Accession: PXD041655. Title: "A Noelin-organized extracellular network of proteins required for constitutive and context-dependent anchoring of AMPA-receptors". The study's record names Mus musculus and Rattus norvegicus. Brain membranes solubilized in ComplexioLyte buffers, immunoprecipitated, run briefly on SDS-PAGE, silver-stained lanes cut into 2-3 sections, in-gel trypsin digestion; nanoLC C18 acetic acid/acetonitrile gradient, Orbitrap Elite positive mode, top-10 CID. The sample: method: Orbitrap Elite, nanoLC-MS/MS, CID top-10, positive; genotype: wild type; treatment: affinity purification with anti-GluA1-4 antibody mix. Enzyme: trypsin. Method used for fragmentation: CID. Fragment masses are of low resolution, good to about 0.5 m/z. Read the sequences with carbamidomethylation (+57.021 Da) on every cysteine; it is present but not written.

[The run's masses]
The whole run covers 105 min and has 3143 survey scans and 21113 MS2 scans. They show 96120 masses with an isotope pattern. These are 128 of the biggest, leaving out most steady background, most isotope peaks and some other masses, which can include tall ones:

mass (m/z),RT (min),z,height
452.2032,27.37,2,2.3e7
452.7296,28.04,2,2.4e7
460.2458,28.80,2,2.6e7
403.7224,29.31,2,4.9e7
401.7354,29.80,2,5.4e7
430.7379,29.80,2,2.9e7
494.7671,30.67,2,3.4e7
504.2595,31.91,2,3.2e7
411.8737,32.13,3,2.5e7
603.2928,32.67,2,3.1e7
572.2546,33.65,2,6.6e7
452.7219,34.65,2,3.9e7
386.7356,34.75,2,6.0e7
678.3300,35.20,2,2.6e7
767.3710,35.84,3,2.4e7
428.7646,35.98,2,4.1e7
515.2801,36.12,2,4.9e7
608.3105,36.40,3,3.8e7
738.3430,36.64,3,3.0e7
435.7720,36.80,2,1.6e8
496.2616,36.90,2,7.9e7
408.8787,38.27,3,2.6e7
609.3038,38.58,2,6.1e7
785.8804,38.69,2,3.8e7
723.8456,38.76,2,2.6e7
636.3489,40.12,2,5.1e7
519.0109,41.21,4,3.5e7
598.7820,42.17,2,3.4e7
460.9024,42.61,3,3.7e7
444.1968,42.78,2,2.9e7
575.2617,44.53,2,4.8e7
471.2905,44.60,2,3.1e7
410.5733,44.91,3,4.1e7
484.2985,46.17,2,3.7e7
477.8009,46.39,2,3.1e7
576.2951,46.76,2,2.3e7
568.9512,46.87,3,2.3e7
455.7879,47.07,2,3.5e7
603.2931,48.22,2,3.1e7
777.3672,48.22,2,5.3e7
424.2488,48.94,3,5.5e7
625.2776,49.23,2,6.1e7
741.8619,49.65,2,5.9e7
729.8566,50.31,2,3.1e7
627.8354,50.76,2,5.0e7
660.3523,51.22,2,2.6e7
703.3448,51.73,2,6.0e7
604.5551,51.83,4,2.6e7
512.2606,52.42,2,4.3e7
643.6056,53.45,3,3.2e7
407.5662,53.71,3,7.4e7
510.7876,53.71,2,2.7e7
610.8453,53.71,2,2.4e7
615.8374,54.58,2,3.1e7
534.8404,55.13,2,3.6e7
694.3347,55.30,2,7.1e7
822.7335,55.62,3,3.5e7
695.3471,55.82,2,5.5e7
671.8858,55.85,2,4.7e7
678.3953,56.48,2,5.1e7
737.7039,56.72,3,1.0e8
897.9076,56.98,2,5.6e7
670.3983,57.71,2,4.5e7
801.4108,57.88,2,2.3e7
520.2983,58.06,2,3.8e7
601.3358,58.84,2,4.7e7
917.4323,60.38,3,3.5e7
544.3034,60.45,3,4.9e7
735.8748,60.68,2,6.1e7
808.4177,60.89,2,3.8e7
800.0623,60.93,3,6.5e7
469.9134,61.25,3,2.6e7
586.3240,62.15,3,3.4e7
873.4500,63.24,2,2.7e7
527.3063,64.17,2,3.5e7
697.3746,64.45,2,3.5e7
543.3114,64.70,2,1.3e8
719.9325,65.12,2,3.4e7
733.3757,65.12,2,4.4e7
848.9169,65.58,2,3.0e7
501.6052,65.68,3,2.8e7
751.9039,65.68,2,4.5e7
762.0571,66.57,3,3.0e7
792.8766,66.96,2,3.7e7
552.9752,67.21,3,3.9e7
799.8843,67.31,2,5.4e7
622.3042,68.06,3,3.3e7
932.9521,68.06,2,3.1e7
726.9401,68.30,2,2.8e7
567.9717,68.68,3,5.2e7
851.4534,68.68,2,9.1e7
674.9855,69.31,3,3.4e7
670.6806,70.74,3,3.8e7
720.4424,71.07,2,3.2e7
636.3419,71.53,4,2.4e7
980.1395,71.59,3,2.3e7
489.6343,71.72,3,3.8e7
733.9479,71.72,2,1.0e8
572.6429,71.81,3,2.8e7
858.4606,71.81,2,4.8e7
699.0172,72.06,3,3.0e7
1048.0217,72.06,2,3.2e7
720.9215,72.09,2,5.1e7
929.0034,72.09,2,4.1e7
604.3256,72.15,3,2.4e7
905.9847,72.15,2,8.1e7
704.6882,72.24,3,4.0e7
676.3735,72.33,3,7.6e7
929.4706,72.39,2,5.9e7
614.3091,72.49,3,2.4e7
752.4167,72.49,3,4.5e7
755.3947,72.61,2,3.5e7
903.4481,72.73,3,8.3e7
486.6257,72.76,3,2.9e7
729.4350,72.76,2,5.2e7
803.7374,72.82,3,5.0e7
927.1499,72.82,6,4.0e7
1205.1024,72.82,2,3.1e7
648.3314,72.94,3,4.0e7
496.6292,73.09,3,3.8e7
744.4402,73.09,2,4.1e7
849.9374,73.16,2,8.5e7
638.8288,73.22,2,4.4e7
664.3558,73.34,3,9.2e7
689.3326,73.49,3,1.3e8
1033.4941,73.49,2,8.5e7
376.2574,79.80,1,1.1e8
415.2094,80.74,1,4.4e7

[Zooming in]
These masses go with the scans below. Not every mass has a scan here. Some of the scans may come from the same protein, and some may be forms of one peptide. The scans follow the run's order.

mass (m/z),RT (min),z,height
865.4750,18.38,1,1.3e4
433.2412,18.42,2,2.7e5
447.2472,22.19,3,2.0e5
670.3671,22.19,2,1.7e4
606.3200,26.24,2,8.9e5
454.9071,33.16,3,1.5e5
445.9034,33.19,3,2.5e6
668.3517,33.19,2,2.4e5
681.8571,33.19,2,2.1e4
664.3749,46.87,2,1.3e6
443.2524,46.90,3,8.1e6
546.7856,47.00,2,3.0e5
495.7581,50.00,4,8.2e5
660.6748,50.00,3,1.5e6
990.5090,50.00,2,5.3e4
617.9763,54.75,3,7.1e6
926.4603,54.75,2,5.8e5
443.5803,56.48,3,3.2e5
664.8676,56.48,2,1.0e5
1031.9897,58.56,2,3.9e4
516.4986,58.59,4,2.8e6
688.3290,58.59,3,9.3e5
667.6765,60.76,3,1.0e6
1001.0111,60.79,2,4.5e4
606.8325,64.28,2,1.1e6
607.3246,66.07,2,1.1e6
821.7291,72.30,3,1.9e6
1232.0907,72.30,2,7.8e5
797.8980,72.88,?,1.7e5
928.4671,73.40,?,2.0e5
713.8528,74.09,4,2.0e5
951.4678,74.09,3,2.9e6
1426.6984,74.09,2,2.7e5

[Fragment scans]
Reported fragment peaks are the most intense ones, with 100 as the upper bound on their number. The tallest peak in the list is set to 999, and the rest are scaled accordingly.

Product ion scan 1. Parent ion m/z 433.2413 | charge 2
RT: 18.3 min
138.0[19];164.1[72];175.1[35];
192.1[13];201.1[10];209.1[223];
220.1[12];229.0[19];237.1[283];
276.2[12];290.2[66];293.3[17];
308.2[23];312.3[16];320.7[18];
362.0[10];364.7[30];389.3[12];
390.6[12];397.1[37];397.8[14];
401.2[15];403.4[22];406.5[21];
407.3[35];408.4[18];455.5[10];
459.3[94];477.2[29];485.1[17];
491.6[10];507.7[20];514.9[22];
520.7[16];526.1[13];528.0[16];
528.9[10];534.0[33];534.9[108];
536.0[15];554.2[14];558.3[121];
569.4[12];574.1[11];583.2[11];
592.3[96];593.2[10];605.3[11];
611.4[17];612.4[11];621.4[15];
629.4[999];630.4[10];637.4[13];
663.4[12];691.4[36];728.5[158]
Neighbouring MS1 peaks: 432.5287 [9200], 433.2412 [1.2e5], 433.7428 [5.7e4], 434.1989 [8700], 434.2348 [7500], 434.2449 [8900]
Peak assignments: y1 (175.1), y3 (459.3), y4 (558.3), y5 (629.4), y6 (728.5), y6(2+) (364.7), b2 (237.1), b3 (308.2), b4 (407.3), b6 (691.4), b3-H2O (290.2), a2 (209.1), y5 13C (630.4)
Interpretation: HVAVFHR 99%
From: Palmitoyl thioesterase CPT1C (Cpt1c, Q8BGD5)

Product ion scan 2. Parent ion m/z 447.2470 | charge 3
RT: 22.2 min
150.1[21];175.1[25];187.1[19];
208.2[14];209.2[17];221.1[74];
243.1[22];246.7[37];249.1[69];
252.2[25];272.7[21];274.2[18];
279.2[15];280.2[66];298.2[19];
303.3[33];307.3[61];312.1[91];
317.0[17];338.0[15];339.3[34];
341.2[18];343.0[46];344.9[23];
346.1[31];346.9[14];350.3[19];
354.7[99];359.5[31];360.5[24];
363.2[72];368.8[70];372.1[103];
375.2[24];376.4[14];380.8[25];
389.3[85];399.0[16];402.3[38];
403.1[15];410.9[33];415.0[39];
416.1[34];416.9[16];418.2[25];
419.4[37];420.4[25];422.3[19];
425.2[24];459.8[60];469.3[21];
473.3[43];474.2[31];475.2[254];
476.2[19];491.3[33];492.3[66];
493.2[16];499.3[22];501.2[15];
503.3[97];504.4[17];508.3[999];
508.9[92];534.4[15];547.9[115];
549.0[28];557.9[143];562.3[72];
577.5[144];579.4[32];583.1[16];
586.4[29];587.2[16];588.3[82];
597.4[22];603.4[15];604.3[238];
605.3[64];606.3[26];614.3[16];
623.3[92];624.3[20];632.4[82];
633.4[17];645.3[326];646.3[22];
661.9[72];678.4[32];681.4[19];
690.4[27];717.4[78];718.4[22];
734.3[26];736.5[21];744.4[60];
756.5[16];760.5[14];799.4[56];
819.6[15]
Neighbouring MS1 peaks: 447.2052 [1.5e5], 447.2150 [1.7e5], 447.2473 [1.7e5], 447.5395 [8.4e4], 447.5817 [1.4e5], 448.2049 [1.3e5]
Peak assignments: y2 (303.3), y3 (402.3), y4 (503.3), y5 (632.4), y9(2+) (508.3), y10(2+) (557.9), b7(2+) (354.7), b11-H2O(2+) (588.3), y3 13C (403.1), y4 13C (504.4), y5 13C (633.4)
Interpretation: QPVPSAQETVRK 99%
From: Palmitoyl thioesterase CPT1C (Cpt1c, Q8BGD5)

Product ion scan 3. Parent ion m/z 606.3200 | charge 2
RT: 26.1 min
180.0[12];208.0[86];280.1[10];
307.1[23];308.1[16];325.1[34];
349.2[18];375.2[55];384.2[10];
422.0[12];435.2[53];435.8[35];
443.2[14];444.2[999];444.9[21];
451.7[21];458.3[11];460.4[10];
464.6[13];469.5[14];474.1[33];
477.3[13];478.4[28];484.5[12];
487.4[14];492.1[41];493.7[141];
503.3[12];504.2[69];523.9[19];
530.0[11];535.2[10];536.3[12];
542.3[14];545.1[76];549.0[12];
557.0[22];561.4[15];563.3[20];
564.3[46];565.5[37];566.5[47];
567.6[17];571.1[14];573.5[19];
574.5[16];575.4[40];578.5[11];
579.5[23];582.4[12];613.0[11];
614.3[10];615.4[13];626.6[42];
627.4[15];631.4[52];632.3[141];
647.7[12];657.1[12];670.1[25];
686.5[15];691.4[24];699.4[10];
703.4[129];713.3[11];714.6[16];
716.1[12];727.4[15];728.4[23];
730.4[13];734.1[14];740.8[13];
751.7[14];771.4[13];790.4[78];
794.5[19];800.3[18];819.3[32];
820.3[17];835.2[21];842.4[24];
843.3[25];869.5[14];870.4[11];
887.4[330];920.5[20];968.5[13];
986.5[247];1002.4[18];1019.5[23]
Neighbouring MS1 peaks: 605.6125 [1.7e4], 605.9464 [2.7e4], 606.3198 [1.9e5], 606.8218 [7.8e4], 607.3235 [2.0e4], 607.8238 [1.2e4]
Against scan 2, the neutral mass is about 128.09 Da lighter. Shifted by that mass, divided by the ion's charge: that scan's y4 to 375.2 (y3 here), y5 to 504.2 (y4 here), y9(2+) to 444.2 (y8(2+) here), y10(2+) to 493.7 (y9(2+) here).
Peak assignments: y3 (375.2), y4 (504.2), y5 (632.3), y6 (703.4), y7 (790.4), y8 (887.4), y8(2+) (444.2), y9 (986.5), y9(2+) (493.7), b3 (325.1), b2-H2O (208.0), b3-H2O (307.1), b6-NH3 (563.3), b7-NH3 (691.4), b8-H2O (819.3), b10-H2O (1019.5)
Interpretation: QPVPSAQETVR 99%
From: Palmitoyl thioesterase CPT1C (Cpt1c, Q8BGD5)

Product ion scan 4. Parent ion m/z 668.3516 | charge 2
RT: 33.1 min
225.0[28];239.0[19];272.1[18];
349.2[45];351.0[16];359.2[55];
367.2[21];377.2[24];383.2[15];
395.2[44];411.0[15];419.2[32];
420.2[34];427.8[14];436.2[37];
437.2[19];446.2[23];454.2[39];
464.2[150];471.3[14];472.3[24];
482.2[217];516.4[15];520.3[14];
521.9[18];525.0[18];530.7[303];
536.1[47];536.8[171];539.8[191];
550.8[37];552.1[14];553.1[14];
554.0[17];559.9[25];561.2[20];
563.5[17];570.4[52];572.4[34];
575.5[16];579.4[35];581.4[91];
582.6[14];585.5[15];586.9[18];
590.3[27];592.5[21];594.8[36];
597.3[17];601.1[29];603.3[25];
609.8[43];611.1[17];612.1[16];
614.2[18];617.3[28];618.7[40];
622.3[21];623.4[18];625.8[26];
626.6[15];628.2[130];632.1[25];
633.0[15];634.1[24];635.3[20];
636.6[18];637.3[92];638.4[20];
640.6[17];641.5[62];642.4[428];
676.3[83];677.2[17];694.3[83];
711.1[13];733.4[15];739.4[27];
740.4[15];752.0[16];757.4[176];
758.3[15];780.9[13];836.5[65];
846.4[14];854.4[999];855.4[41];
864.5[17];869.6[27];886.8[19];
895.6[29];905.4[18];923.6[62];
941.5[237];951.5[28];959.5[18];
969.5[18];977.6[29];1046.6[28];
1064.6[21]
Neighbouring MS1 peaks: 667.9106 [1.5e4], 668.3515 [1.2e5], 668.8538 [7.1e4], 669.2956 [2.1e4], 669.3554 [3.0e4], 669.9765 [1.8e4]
Peak assignments: y3 (359.2), y4 (472.3), y6 (642.4), y7 (757.4), y8 (854.4), y9 (941.5), y10(2+) (539.8), y11(2+) (590.3), b4 (395.2), b5 (482.2), b7 (694.3), b10 (977.6), b11 (1064.6), y7-H2O (739.4), y10-H2O(2+) (530.7), b4-H2O (377.2), b5-H2O (464.2), b6-H2O (561.2), b7-H2O (676.3), b11-H2O (1046.6), a4 (367.2), b12(2+) or y11-H2O(2+) (581.4), y7-H2O 13C (740.4), y7 13C (758.3), y8 13C (855.4)
Interpretation: VGTHSPN[Deamidated]GLLSPR 99%
From: Palmitoyl thioesterase CPT1C (Cpt1c, Q8BGD5)

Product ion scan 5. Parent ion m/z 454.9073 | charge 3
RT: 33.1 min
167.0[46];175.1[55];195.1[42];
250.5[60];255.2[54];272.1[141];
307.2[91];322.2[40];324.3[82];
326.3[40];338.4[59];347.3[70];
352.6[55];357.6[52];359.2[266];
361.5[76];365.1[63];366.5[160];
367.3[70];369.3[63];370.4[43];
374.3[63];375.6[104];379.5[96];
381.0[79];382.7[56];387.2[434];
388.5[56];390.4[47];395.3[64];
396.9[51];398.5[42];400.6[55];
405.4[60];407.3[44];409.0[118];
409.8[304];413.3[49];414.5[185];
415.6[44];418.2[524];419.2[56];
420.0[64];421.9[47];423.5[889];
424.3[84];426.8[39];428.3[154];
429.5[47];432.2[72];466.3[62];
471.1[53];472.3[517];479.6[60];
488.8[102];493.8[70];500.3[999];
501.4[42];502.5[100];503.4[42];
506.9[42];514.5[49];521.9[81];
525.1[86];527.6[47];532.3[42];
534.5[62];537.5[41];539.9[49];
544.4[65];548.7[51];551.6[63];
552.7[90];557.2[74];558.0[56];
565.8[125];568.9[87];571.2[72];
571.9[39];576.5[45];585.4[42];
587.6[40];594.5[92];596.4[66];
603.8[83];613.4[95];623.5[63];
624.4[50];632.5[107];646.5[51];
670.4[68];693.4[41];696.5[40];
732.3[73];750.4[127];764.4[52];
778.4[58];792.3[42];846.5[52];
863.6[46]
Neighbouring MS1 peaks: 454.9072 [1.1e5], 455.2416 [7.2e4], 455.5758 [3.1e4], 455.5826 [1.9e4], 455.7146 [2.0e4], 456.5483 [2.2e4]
Peak assignments: y1 (175.1), y2 (272.1), y3 (387.2), y4 (500.3), y5 (613.4), y5(2+) (307.2), y6 (670.4), y11(2+) (603.8), y12(2+) (632.5), b4 (395.3), b7 (693.4), b8 (750.4), b8(2+) (375.6), b10(2+) (488.8), b9-H2O(2+) (423.5), y4 13C (501.4)
Interpretation: VGTHSPNGLLS[Formyl]PR 90%
From: Palmitoyl thioesterase CPT1C (Cpt1c, Q8BGD5)

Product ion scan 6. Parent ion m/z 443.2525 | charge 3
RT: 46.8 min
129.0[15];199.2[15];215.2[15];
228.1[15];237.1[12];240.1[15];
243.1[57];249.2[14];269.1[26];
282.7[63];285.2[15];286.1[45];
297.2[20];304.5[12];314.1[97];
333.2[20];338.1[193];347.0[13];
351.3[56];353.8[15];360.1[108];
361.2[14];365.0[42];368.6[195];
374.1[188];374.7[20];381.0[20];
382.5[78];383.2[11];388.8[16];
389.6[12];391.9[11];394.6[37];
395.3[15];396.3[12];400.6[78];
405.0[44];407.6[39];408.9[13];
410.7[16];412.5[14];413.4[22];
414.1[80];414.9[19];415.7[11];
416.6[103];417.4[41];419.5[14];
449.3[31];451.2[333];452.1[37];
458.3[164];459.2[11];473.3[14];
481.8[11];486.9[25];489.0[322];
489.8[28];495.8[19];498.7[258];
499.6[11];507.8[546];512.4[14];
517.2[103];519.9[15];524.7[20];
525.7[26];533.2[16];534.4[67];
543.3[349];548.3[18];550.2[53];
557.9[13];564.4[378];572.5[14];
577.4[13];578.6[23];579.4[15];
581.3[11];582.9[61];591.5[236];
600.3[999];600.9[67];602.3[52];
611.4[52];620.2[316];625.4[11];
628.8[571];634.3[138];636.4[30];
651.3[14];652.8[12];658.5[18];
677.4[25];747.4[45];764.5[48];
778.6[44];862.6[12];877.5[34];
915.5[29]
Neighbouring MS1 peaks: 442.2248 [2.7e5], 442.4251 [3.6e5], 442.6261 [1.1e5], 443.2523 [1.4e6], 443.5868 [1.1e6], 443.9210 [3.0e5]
Peak assignments: y2 (338.1), y3 (451.2), y4 (564.4), y4(2+) (282.7), y5 (677.4), y6 (778.6), y7 (915.5), y7(2+) (458.3), y8(2+) (507.8), y9(2+) (543.3), y10(2+) (600.3), y11(2+) (628.8), b3 (243.1), b4 (314.1), b6 (550.2), b8 (764.5), b9 (877.5), y8-H2O(2+) (498.7), y10-H2O(2+) (591.5), b7-NH3 (634.3), b8-H2O(2+) or b8-NH3(2+) (374.1), y3 13C (452.1)
Interpretation: AGNAVHTLLLYR 99%
From: Palmitoyl thioesterase CPT1C (Cpt1c, Q8BGD5)

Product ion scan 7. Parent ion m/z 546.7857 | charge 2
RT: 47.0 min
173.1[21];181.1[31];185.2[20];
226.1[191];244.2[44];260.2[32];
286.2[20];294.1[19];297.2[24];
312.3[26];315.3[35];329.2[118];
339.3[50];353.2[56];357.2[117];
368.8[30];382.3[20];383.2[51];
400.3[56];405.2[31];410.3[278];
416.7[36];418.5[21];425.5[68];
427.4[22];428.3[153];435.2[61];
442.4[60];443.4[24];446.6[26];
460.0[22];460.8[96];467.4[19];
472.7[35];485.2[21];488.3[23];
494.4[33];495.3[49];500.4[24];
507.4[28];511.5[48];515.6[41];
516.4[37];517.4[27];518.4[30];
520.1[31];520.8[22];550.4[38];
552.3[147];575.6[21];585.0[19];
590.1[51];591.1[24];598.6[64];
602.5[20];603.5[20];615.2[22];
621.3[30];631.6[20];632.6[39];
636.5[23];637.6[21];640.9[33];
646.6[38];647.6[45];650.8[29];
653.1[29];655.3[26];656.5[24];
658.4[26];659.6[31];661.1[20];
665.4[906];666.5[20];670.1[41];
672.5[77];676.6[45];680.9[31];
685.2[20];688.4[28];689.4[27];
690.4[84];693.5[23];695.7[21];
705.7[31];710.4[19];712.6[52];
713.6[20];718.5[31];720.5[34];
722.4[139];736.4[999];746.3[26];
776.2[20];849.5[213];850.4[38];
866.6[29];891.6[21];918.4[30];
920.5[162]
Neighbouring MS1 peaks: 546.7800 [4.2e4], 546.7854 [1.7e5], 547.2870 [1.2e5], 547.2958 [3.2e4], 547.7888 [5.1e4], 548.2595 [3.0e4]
Peak assignments: y3 (435.2), y4 (550.4), y5 (665.4), y6 (736.4), y7 (849.5), y8 (920.5), y8(2+) (460.8), b2 (173.1), b3 (244.2), b4 (357.2), b5 (428.3), b7 (658.4), b9 (918.4), b3-H2O (226.1), b4-H2O (339.3), b5-H2O (410.3), a4 (329.2), y5 13C (666.5), y7 13C (850.4)
Interpretation: ATALAN[Deamidated]DFLR 98%
From: Palmitoyl thioesterase CPT1C (Cpt1c, Q8BGD5)

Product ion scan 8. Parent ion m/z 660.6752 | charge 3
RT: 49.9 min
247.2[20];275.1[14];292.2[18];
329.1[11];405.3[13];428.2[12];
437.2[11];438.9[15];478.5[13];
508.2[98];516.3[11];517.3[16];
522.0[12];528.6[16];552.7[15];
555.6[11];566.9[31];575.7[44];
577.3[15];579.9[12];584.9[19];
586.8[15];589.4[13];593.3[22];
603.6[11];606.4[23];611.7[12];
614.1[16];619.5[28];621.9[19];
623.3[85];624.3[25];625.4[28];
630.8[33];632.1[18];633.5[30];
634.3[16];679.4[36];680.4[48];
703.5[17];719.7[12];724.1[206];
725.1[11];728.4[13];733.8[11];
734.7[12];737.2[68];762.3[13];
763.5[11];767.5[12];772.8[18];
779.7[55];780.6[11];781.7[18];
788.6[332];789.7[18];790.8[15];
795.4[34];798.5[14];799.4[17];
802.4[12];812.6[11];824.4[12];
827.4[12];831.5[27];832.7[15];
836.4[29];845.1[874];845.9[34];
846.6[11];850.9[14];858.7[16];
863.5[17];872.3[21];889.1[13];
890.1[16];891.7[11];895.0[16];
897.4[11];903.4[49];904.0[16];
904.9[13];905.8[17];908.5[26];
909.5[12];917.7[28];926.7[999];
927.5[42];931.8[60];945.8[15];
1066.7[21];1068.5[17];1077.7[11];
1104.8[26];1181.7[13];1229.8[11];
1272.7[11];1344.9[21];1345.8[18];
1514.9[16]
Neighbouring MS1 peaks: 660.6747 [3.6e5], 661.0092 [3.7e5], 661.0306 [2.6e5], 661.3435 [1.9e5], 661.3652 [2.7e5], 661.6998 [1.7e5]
Peak assignments: y4 (508.2), y5 (623.3), y7 (795.4), y8 (908.5), y10 (1104.8), y11(2+) (630.8), y12(2+) (680.4), y13(2+) (724.1), y14(2+) (788.6), y15(2+) (845.1), y16(2+) (926.7), b12(2+) (679.4), b13(2+) (737.2), b16(2+) (903.4), y16-H2O(2+) (917.7), y5 13C (624.3), y8 13C (909.5)
Interpretation: KYLESVRPVLGDDAFDR 99%
From: Palmitoyl thioesterase CPT1C (Cpt1c, Q8BGD5)

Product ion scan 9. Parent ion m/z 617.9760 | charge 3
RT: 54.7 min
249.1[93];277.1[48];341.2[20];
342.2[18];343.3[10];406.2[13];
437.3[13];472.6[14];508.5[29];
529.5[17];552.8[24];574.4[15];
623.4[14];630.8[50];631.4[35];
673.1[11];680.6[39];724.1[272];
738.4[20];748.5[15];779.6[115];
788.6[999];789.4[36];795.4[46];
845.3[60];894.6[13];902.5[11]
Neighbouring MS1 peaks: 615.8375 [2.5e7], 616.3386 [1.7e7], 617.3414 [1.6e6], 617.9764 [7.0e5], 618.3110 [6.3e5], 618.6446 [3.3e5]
Compared with scan 8, the neutral mass is about 128.10 Da lighter. Shared peaks include that scan's y4, y7, y11(2+), y12(2+), y13(2+) and y14(2+).
Peak assignments: y4 (508.5), y7 (795.4), y10(2+) (552.8), y11(2+) (630.8), y12(2+) (680.6), y13(2+) (724.1), y14(2+) (788.6), b2 (277.1), y14-H2O(2+) (779.6), a2 (249.1)
Interpretation: YLESVRPVLGDDAFDR 99%
From: Palmitoyl thioesterase CPT1C (Cpt1c, Q8BGD5)

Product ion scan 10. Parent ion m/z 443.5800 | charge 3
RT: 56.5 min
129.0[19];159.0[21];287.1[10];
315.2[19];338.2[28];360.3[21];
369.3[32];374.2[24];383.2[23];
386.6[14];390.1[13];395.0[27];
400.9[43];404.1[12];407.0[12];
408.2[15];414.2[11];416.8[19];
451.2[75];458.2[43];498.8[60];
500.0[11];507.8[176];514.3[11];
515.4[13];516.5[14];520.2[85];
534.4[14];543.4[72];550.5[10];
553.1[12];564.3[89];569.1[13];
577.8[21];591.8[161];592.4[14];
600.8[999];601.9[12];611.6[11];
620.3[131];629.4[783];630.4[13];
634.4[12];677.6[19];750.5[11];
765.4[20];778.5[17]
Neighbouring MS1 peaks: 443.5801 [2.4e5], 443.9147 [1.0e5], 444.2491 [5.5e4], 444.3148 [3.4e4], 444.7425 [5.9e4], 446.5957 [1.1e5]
Relative to scan 6, this peptide measures about 0.98 Da heavier. Shared peaks include scan 6's y2, y3, y4, y7(2+), y8(2+) and y9(2+).
Peak assignments: y2 (338.2), y3 (451.2), y4 (564.3), y7(2+) (458.2), y8(2+) (507.8), y9(2+) (543.4), y10(2+) (600.8), y10(3+) (400.9), y11(2+) (629.4), b8(2+) (383.2), b11(2+) (577.8), y8-H2O(2+) (498.8), y10-H2O(2+) (591.8), y11-H2O(2+) (620.3), b8-H2O(2+) (374.2)
Interpretation: AGN[Deamidated]AVHTLLLYR 98%
From: Palmitoyl thioesterase CPT1C (Cpt1c, Q8BGD5)

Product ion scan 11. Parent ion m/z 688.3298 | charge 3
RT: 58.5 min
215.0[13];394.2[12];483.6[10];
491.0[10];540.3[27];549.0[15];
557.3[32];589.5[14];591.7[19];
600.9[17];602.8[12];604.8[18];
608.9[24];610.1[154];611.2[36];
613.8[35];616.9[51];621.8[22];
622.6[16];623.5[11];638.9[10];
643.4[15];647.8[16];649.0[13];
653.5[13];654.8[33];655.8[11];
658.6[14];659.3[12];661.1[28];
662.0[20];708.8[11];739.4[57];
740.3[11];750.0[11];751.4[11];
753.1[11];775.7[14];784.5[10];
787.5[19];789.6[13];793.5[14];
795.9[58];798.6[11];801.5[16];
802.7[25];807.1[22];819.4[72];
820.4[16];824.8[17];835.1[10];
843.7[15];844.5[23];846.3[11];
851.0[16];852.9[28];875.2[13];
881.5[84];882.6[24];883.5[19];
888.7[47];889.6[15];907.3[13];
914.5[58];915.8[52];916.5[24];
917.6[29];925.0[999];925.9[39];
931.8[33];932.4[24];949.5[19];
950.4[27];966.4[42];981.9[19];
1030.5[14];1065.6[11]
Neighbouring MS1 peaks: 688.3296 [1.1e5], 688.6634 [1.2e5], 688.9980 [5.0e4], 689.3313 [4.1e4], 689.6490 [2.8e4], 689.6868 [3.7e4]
Peak assignments: y7 (819.4), y8 (966.4), y12(2+) (739.4), y13(2+) (795.9), y14(2+) (852.9), y15(2+) (881.5), y16(2+) (925.0), y5-H2O (557.3), b10-H2O(2+) (540.3), y7 13C (820.4)
Interpretation: TLSGNIDCHVFPFSHFGK 99%
From: Palmitoyl thioesterase CPT1C (Cpt1c, Q8BGD5)

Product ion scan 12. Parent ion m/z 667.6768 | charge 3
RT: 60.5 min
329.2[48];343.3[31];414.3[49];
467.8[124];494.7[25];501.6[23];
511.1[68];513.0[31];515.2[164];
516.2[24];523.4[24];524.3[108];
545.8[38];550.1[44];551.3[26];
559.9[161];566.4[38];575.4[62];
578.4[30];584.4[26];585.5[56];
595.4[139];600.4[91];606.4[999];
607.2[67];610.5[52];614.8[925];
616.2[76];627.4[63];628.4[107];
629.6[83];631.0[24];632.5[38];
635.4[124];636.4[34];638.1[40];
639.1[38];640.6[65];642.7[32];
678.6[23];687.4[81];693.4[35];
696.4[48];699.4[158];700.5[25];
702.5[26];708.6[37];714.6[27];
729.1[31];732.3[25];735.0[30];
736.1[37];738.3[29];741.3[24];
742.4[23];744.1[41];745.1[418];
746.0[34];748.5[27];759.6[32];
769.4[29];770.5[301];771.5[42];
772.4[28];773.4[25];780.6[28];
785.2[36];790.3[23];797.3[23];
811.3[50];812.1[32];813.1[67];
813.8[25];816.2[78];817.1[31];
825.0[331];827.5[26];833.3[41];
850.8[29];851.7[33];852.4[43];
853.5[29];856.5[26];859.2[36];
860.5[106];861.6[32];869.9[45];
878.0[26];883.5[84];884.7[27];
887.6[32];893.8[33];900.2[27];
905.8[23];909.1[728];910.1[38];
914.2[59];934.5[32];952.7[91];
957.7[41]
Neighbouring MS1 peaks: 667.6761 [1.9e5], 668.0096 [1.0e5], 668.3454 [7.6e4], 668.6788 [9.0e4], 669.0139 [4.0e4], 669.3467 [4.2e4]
Peak assignments: y3 (343.3), y4 (414.3), y5 (515.2), y6 (628.4), y7 (699.4), y8 (770.5), y9 (883.5), y14(2+) (745.1), y15(2+) (825.0), y16(2+) (860.5), y17(2+) (909.1), y17(3+) (606.4), y18(2+) (952.7), y18(3+) (635.4), b8 (852.4), b10(2+) (559.9), b13(2+) or y13-H2O(2+) (687.4), y5 13C (516.2), y7 13C (700.5), y8 13C (771.5), b8 13C (853.5), y9 13C (884.7)
Interpretation: PSPACPLEEHLAALTAAPR 99%
From: Palmitoyl thioesterase CPT1C (Cpt1c, Q8BGD5)

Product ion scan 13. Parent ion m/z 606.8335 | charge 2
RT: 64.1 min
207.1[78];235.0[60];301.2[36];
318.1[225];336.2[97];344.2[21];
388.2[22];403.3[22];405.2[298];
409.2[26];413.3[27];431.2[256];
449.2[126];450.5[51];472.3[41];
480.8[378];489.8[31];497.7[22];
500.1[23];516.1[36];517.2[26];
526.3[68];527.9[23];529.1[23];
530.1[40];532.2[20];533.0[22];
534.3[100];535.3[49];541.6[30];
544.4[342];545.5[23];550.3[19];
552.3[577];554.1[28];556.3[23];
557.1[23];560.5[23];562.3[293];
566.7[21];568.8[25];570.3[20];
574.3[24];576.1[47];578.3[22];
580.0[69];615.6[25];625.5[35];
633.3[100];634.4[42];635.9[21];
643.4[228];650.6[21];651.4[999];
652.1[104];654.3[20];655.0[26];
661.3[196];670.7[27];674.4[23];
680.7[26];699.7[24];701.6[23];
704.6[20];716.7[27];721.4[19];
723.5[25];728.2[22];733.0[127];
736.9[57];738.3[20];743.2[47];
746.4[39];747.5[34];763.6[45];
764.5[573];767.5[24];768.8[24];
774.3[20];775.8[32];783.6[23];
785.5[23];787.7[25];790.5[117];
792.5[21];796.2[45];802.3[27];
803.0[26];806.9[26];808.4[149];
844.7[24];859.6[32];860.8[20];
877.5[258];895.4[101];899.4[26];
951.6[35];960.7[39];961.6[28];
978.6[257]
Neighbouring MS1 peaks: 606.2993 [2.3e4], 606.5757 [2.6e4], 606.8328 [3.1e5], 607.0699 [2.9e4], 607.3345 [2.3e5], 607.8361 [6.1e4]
Peak assignments: y4 (405.2), y5 (552.3), y6 (651.4), y7 (764.5), y8 (877.5), y9 (978.6), b2 (235.0), b3 (336.2), b4 (449.2), b5 (562.3), b6 (661.3), b7 (808.4), b8 (895.4), y3-NH3 (301.2), y6-H2O (633.3), y7-H2O (746.4), y9-H2O(2+) (480.8), b4-H2O (431.2), b5-H2O (544.4), b6-H2O (643.4), b7-H2O (790.5), a2 (207.1), y3 or b3-H2O (318.1), y5-H2O or a5 (534.3), b5-H2O 13C (545.5)
Interpretation: SFTLIVFSNGK 99%
From: Palmitoyl thioesterase CPT1C (Cpt1c, Q8BGD5)

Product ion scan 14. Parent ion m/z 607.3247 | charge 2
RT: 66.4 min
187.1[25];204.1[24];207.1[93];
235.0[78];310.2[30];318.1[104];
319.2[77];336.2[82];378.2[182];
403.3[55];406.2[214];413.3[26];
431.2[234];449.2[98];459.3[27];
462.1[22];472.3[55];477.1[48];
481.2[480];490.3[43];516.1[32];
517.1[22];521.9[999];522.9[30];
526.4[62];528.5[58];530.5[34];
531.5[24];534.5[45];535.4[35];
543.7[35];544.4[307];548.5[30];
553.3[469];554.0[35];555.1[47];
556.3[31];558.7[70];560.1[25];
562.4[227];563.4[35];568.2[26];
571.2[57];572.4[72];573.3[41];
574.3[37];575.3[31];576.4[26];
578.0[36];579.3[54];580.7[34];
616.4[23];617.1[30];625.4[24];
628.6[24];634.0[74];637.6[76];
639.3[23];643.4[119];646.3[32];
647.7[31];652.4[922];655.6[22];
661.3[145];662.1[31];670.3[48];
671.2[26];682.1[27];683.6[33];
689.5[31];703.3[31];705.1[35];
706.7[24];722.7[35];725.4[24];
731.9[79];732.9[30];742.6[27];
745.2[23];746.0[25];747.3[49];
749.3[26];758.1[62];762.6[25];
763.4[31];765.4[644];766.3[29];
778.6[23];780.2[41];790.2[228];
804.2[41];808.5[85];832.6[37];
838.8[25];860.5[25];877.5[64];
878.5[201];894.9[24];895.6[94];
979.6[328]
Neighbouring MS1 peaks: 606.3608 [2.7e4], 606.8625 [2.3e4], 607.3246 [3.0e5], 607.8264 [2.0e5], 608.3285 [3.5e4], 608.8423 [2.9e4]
Compared with scan 13, the neutral mass is about 0.98 Da heavier. Shared peaks include scan 13's b3, b4, b5, b6, b7 and b8.
Peak assignments: y2 (204.1), y4 (406.2), y5 (553.3), y6 (652.4), y7 (765.4), y8 (878.5), y9 (979.6), b3 (336.2), b4 (449.2), b5 (562.4), b6 (661.3), b7 (808.5), b8 (895.6), y2-NH3 (187.1), b3-H2O (318.1), b4-H2O (431.2), b5-H2O (544.4), b6-H2O (643.4), b8-H2O (877.5), a2 (207.1), b5 13C (563.4), y7 13C (766.3)
Interpretation: SFTLIVFSN[Deamidated]GK 98%
From: Palmitoyl thioesterase CPT1C (Cpt1c, Q8BGD5)

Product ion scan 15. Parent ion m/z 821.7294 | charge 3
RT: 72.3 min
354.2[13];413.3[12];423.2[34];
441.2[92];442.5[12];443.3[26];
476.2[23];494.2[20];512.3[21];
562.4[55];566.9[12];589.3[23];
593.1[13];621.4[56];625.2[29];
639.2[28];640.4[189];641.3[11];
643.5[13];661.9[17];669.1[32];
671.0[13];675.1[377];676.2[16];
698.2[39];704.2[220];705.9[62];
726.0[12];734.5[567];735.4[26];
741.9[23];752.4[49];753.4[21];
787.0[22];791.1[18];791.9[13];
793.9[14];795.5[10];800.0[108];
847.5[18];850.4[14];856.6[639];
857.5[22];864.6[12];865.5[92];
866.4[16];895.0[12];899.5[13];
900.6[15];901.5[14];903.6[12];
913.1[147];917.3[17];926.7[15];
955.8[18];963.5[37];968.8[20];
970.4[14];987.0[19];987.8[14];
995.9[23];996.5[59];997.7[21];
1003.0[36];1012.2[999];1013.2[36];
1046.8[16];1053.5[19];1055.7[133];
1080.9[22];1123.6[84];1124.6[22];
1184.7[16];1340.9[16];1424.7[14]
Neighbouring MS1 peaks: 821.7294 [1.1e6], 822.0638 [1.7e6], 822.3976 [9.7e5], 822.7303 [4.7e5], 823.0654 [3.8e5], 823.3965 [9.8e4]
Peak assignments: y9 (1123.6), y9(2+) (562.4), y10(2+) (640.4), y11(2+) (705.9), y12(2+) (734.5), y13(2+) (800.0), y14(2+) (856.6), y15(2+) (913.1), y16(2+) (963.5), y17(2+) (1012.2), y17(3+) (675.1), y18(2+) (1055.7), y18(3+) (704.2), b4 (441.2), b6 (639.2), b7 (752.4), b8 (865.5), b9 (996.5), b10 (1053.5), y17-H2O(2+) (1003.0), b4-H2O (423.2), b6-H2O (621.4), b8 13C (866.4), b9 13C (997.7), y9 13C (1124.6)
Interpretation: [Gln->pyro-Glu]-QEISPTLLMGMRPLCSAQYER 99%
From: Palmitoyl thioesterase CPT1C (Cpt1c, Q8BGD5)

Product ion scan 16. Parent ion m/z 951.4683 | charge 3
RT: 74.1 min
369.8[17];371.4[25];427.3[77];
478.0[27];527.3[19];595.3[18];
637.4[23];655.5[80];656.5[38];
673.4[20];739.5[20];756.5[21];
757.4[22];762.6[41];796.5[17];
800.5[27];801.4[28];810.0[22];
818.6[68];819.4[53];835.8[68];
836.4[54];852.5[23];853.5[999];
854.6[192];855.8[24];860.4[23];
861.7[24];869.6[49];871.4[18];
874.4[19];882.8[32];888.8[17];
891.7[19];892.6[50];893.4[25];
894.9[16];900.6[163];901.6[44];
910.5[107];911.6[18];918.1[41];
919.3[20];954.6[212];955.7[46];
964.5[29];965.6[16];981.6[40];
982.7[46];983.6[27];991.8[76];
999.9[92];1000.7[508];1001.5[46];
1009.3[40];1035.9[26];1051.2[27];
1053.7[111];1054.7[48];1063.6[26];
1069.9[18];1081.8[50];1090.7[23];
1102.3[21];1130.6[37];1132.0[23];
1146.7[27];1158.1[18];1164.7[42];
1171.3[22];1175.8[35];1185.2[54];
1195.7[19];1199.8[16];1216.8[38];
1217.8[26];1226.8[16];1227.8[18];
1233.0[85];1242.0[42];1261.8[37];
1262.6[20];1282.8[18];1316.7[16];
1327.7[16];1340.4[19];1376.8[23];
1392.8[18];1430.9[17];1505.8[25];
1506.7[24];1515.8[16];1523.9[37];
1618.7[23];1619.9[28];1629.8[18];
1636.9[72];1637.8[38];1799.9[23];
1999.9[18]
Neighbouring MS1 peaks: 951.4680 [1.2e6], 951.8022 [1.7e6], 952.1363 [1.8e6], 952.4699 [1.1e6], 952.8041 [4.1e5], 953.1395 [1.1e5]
Peak assignments: y6 (655.5), y7 (756.5), y8 (853.5), y9 (954.6), y9(2+) (478.0), y10 (1053.7), y11 (1216.8), y17(2+) (1009.3), b4 (371.4), b7 (673.4), b8 (836.4), b10 (1130.6), b12 (1376.8), b13 (1523.9), b13(2+) (762.6), b14 (1636.9), b15 (1799.9), b15(2+) (900.6), b17(2+) (1000.7), y6-H2O (637.4), b9-H2O (981.6), b14-H2O(2+) (810.0), y21-H2O(2+) or y21-NH3(2+) (1233.0), y6 13C (656.5), y8 13C (854.6), y9 13C (955.7), y10 13C (1054.7), y11 13C (1217.8), b14 13C (1637.8)
Interpretation: GSLINSTYYMMDFLYVTPTPLQAAR 99%
From: Palmitoyl thioesterase CPT1C (Cpt1c, Q8BGD5)

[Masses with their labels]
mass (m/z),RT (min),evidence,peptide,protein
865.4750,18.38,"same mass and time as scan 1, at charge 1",HVAVFHR,Cpt1c
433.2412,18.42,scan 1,HVAVFHR,Cpt1c
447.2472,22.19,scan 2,QPVPSAQETVRK,Cpt1c
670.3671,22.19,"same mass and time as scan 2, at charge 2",QPVPSAQETVRK,Cpt1c
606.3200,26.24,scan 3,QPVPSAQETVR,Cpt1c
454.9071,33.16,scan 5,VGTHSPNGLLS[Formyl]PR,Cpt1c
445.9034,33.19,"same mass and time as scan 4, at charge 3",VGTHSPN[Deamidated]GLLSPR,Cpt1c
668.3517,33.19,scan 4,VGTHSPN[Deamidated]GLLSPR,Cpt1c
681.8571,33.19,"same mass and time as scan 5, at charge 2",VGTHSPNGLLS[Formyl]PR,Cpt1c
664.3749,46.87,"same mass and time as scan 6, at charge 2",AGNAVHTLLLYR,Cpt1c
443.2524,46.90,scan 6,AGNAVHTLLLYR,Cpt1c
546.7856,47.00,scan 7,ATALAN[Deamidated]DFLR,Cpt1c
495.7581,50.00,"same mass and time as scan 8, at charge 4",KYLESVRPVLGDDAFDR,Cpt1c
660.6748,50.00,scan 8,KYLESVRPVLGDDAFDR,Cpt1c
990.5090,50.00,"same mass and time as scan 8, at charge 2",KYLESVRPVLGDDAFDR,Cpt1c
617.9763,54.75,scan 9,YLESVRPVLGDDAFDR,Cpt1c
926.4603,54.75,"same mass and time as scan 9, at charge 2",YLESVRPVLGDDAFDR,Cpt1c
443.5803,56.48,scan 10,AGN[Deamidated]AVHTLLLYR,Cpt1c
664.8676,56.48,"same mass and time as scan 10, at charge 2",AGN[Deamidated]AVHTLLLYR,Cpt1c
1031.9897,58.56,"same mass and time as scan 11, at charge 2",TLSGNIDCHVFPFSHFGK,Cpt1c
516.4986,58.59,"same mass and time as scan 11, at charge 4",TLSGNIDCHVFPFSHFGK,Cpt1c
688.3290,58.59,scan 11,TLSGNIDCHVFPFSHFGK,Cpt1c
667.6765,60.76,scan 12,PSPACPLEEHLAALTAAPR,Cpt1c
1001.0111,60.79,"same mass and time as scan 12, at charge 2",PSPACPLEEHLAALTAAPR,Cpt1c
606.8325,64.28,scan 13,SFTLIVFSNGK,Cpt1c
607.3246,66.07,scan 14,SFTLIVFSN[Deamidated]GK,Cpt1c
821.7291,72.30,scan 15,[Gln->pyro-Glu]-QEISPTLLMGMRPLCSAQYER,Cpt1c
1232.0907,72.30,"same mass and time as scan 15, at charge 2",[Gln->pyro-Glu]-QEISPTLLMGMRPLCSAQYER,Cpt1c
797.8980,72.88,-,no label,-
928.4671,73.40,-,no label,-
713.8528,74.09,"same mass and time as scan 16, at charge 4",GSLINSTYYMMDFLYVTPTPLQAAR,Cpt1c
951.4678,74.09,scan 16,GSLINSTYYMMDFLYVTPTPLQAAR,Cpt1c
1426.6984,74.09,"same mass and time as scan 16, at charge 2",GSLINSTYYMMDFLYVTPTPLQAAR,Cpt1c

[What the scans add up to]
- Scans 1, 2, 3, 4, 5, 6, 7, 8, 9, 10, 11, 12, 13, 14, 15 and 16: 13 peptides of Palmitoyl thioesterase CPT1C (Cpt1c, Q8BGD5). These scans cover residues 174-211, 246-282, 288-308, 331-337, 343-355, 368-386, 452-462 and 535-552 of its 798 residues.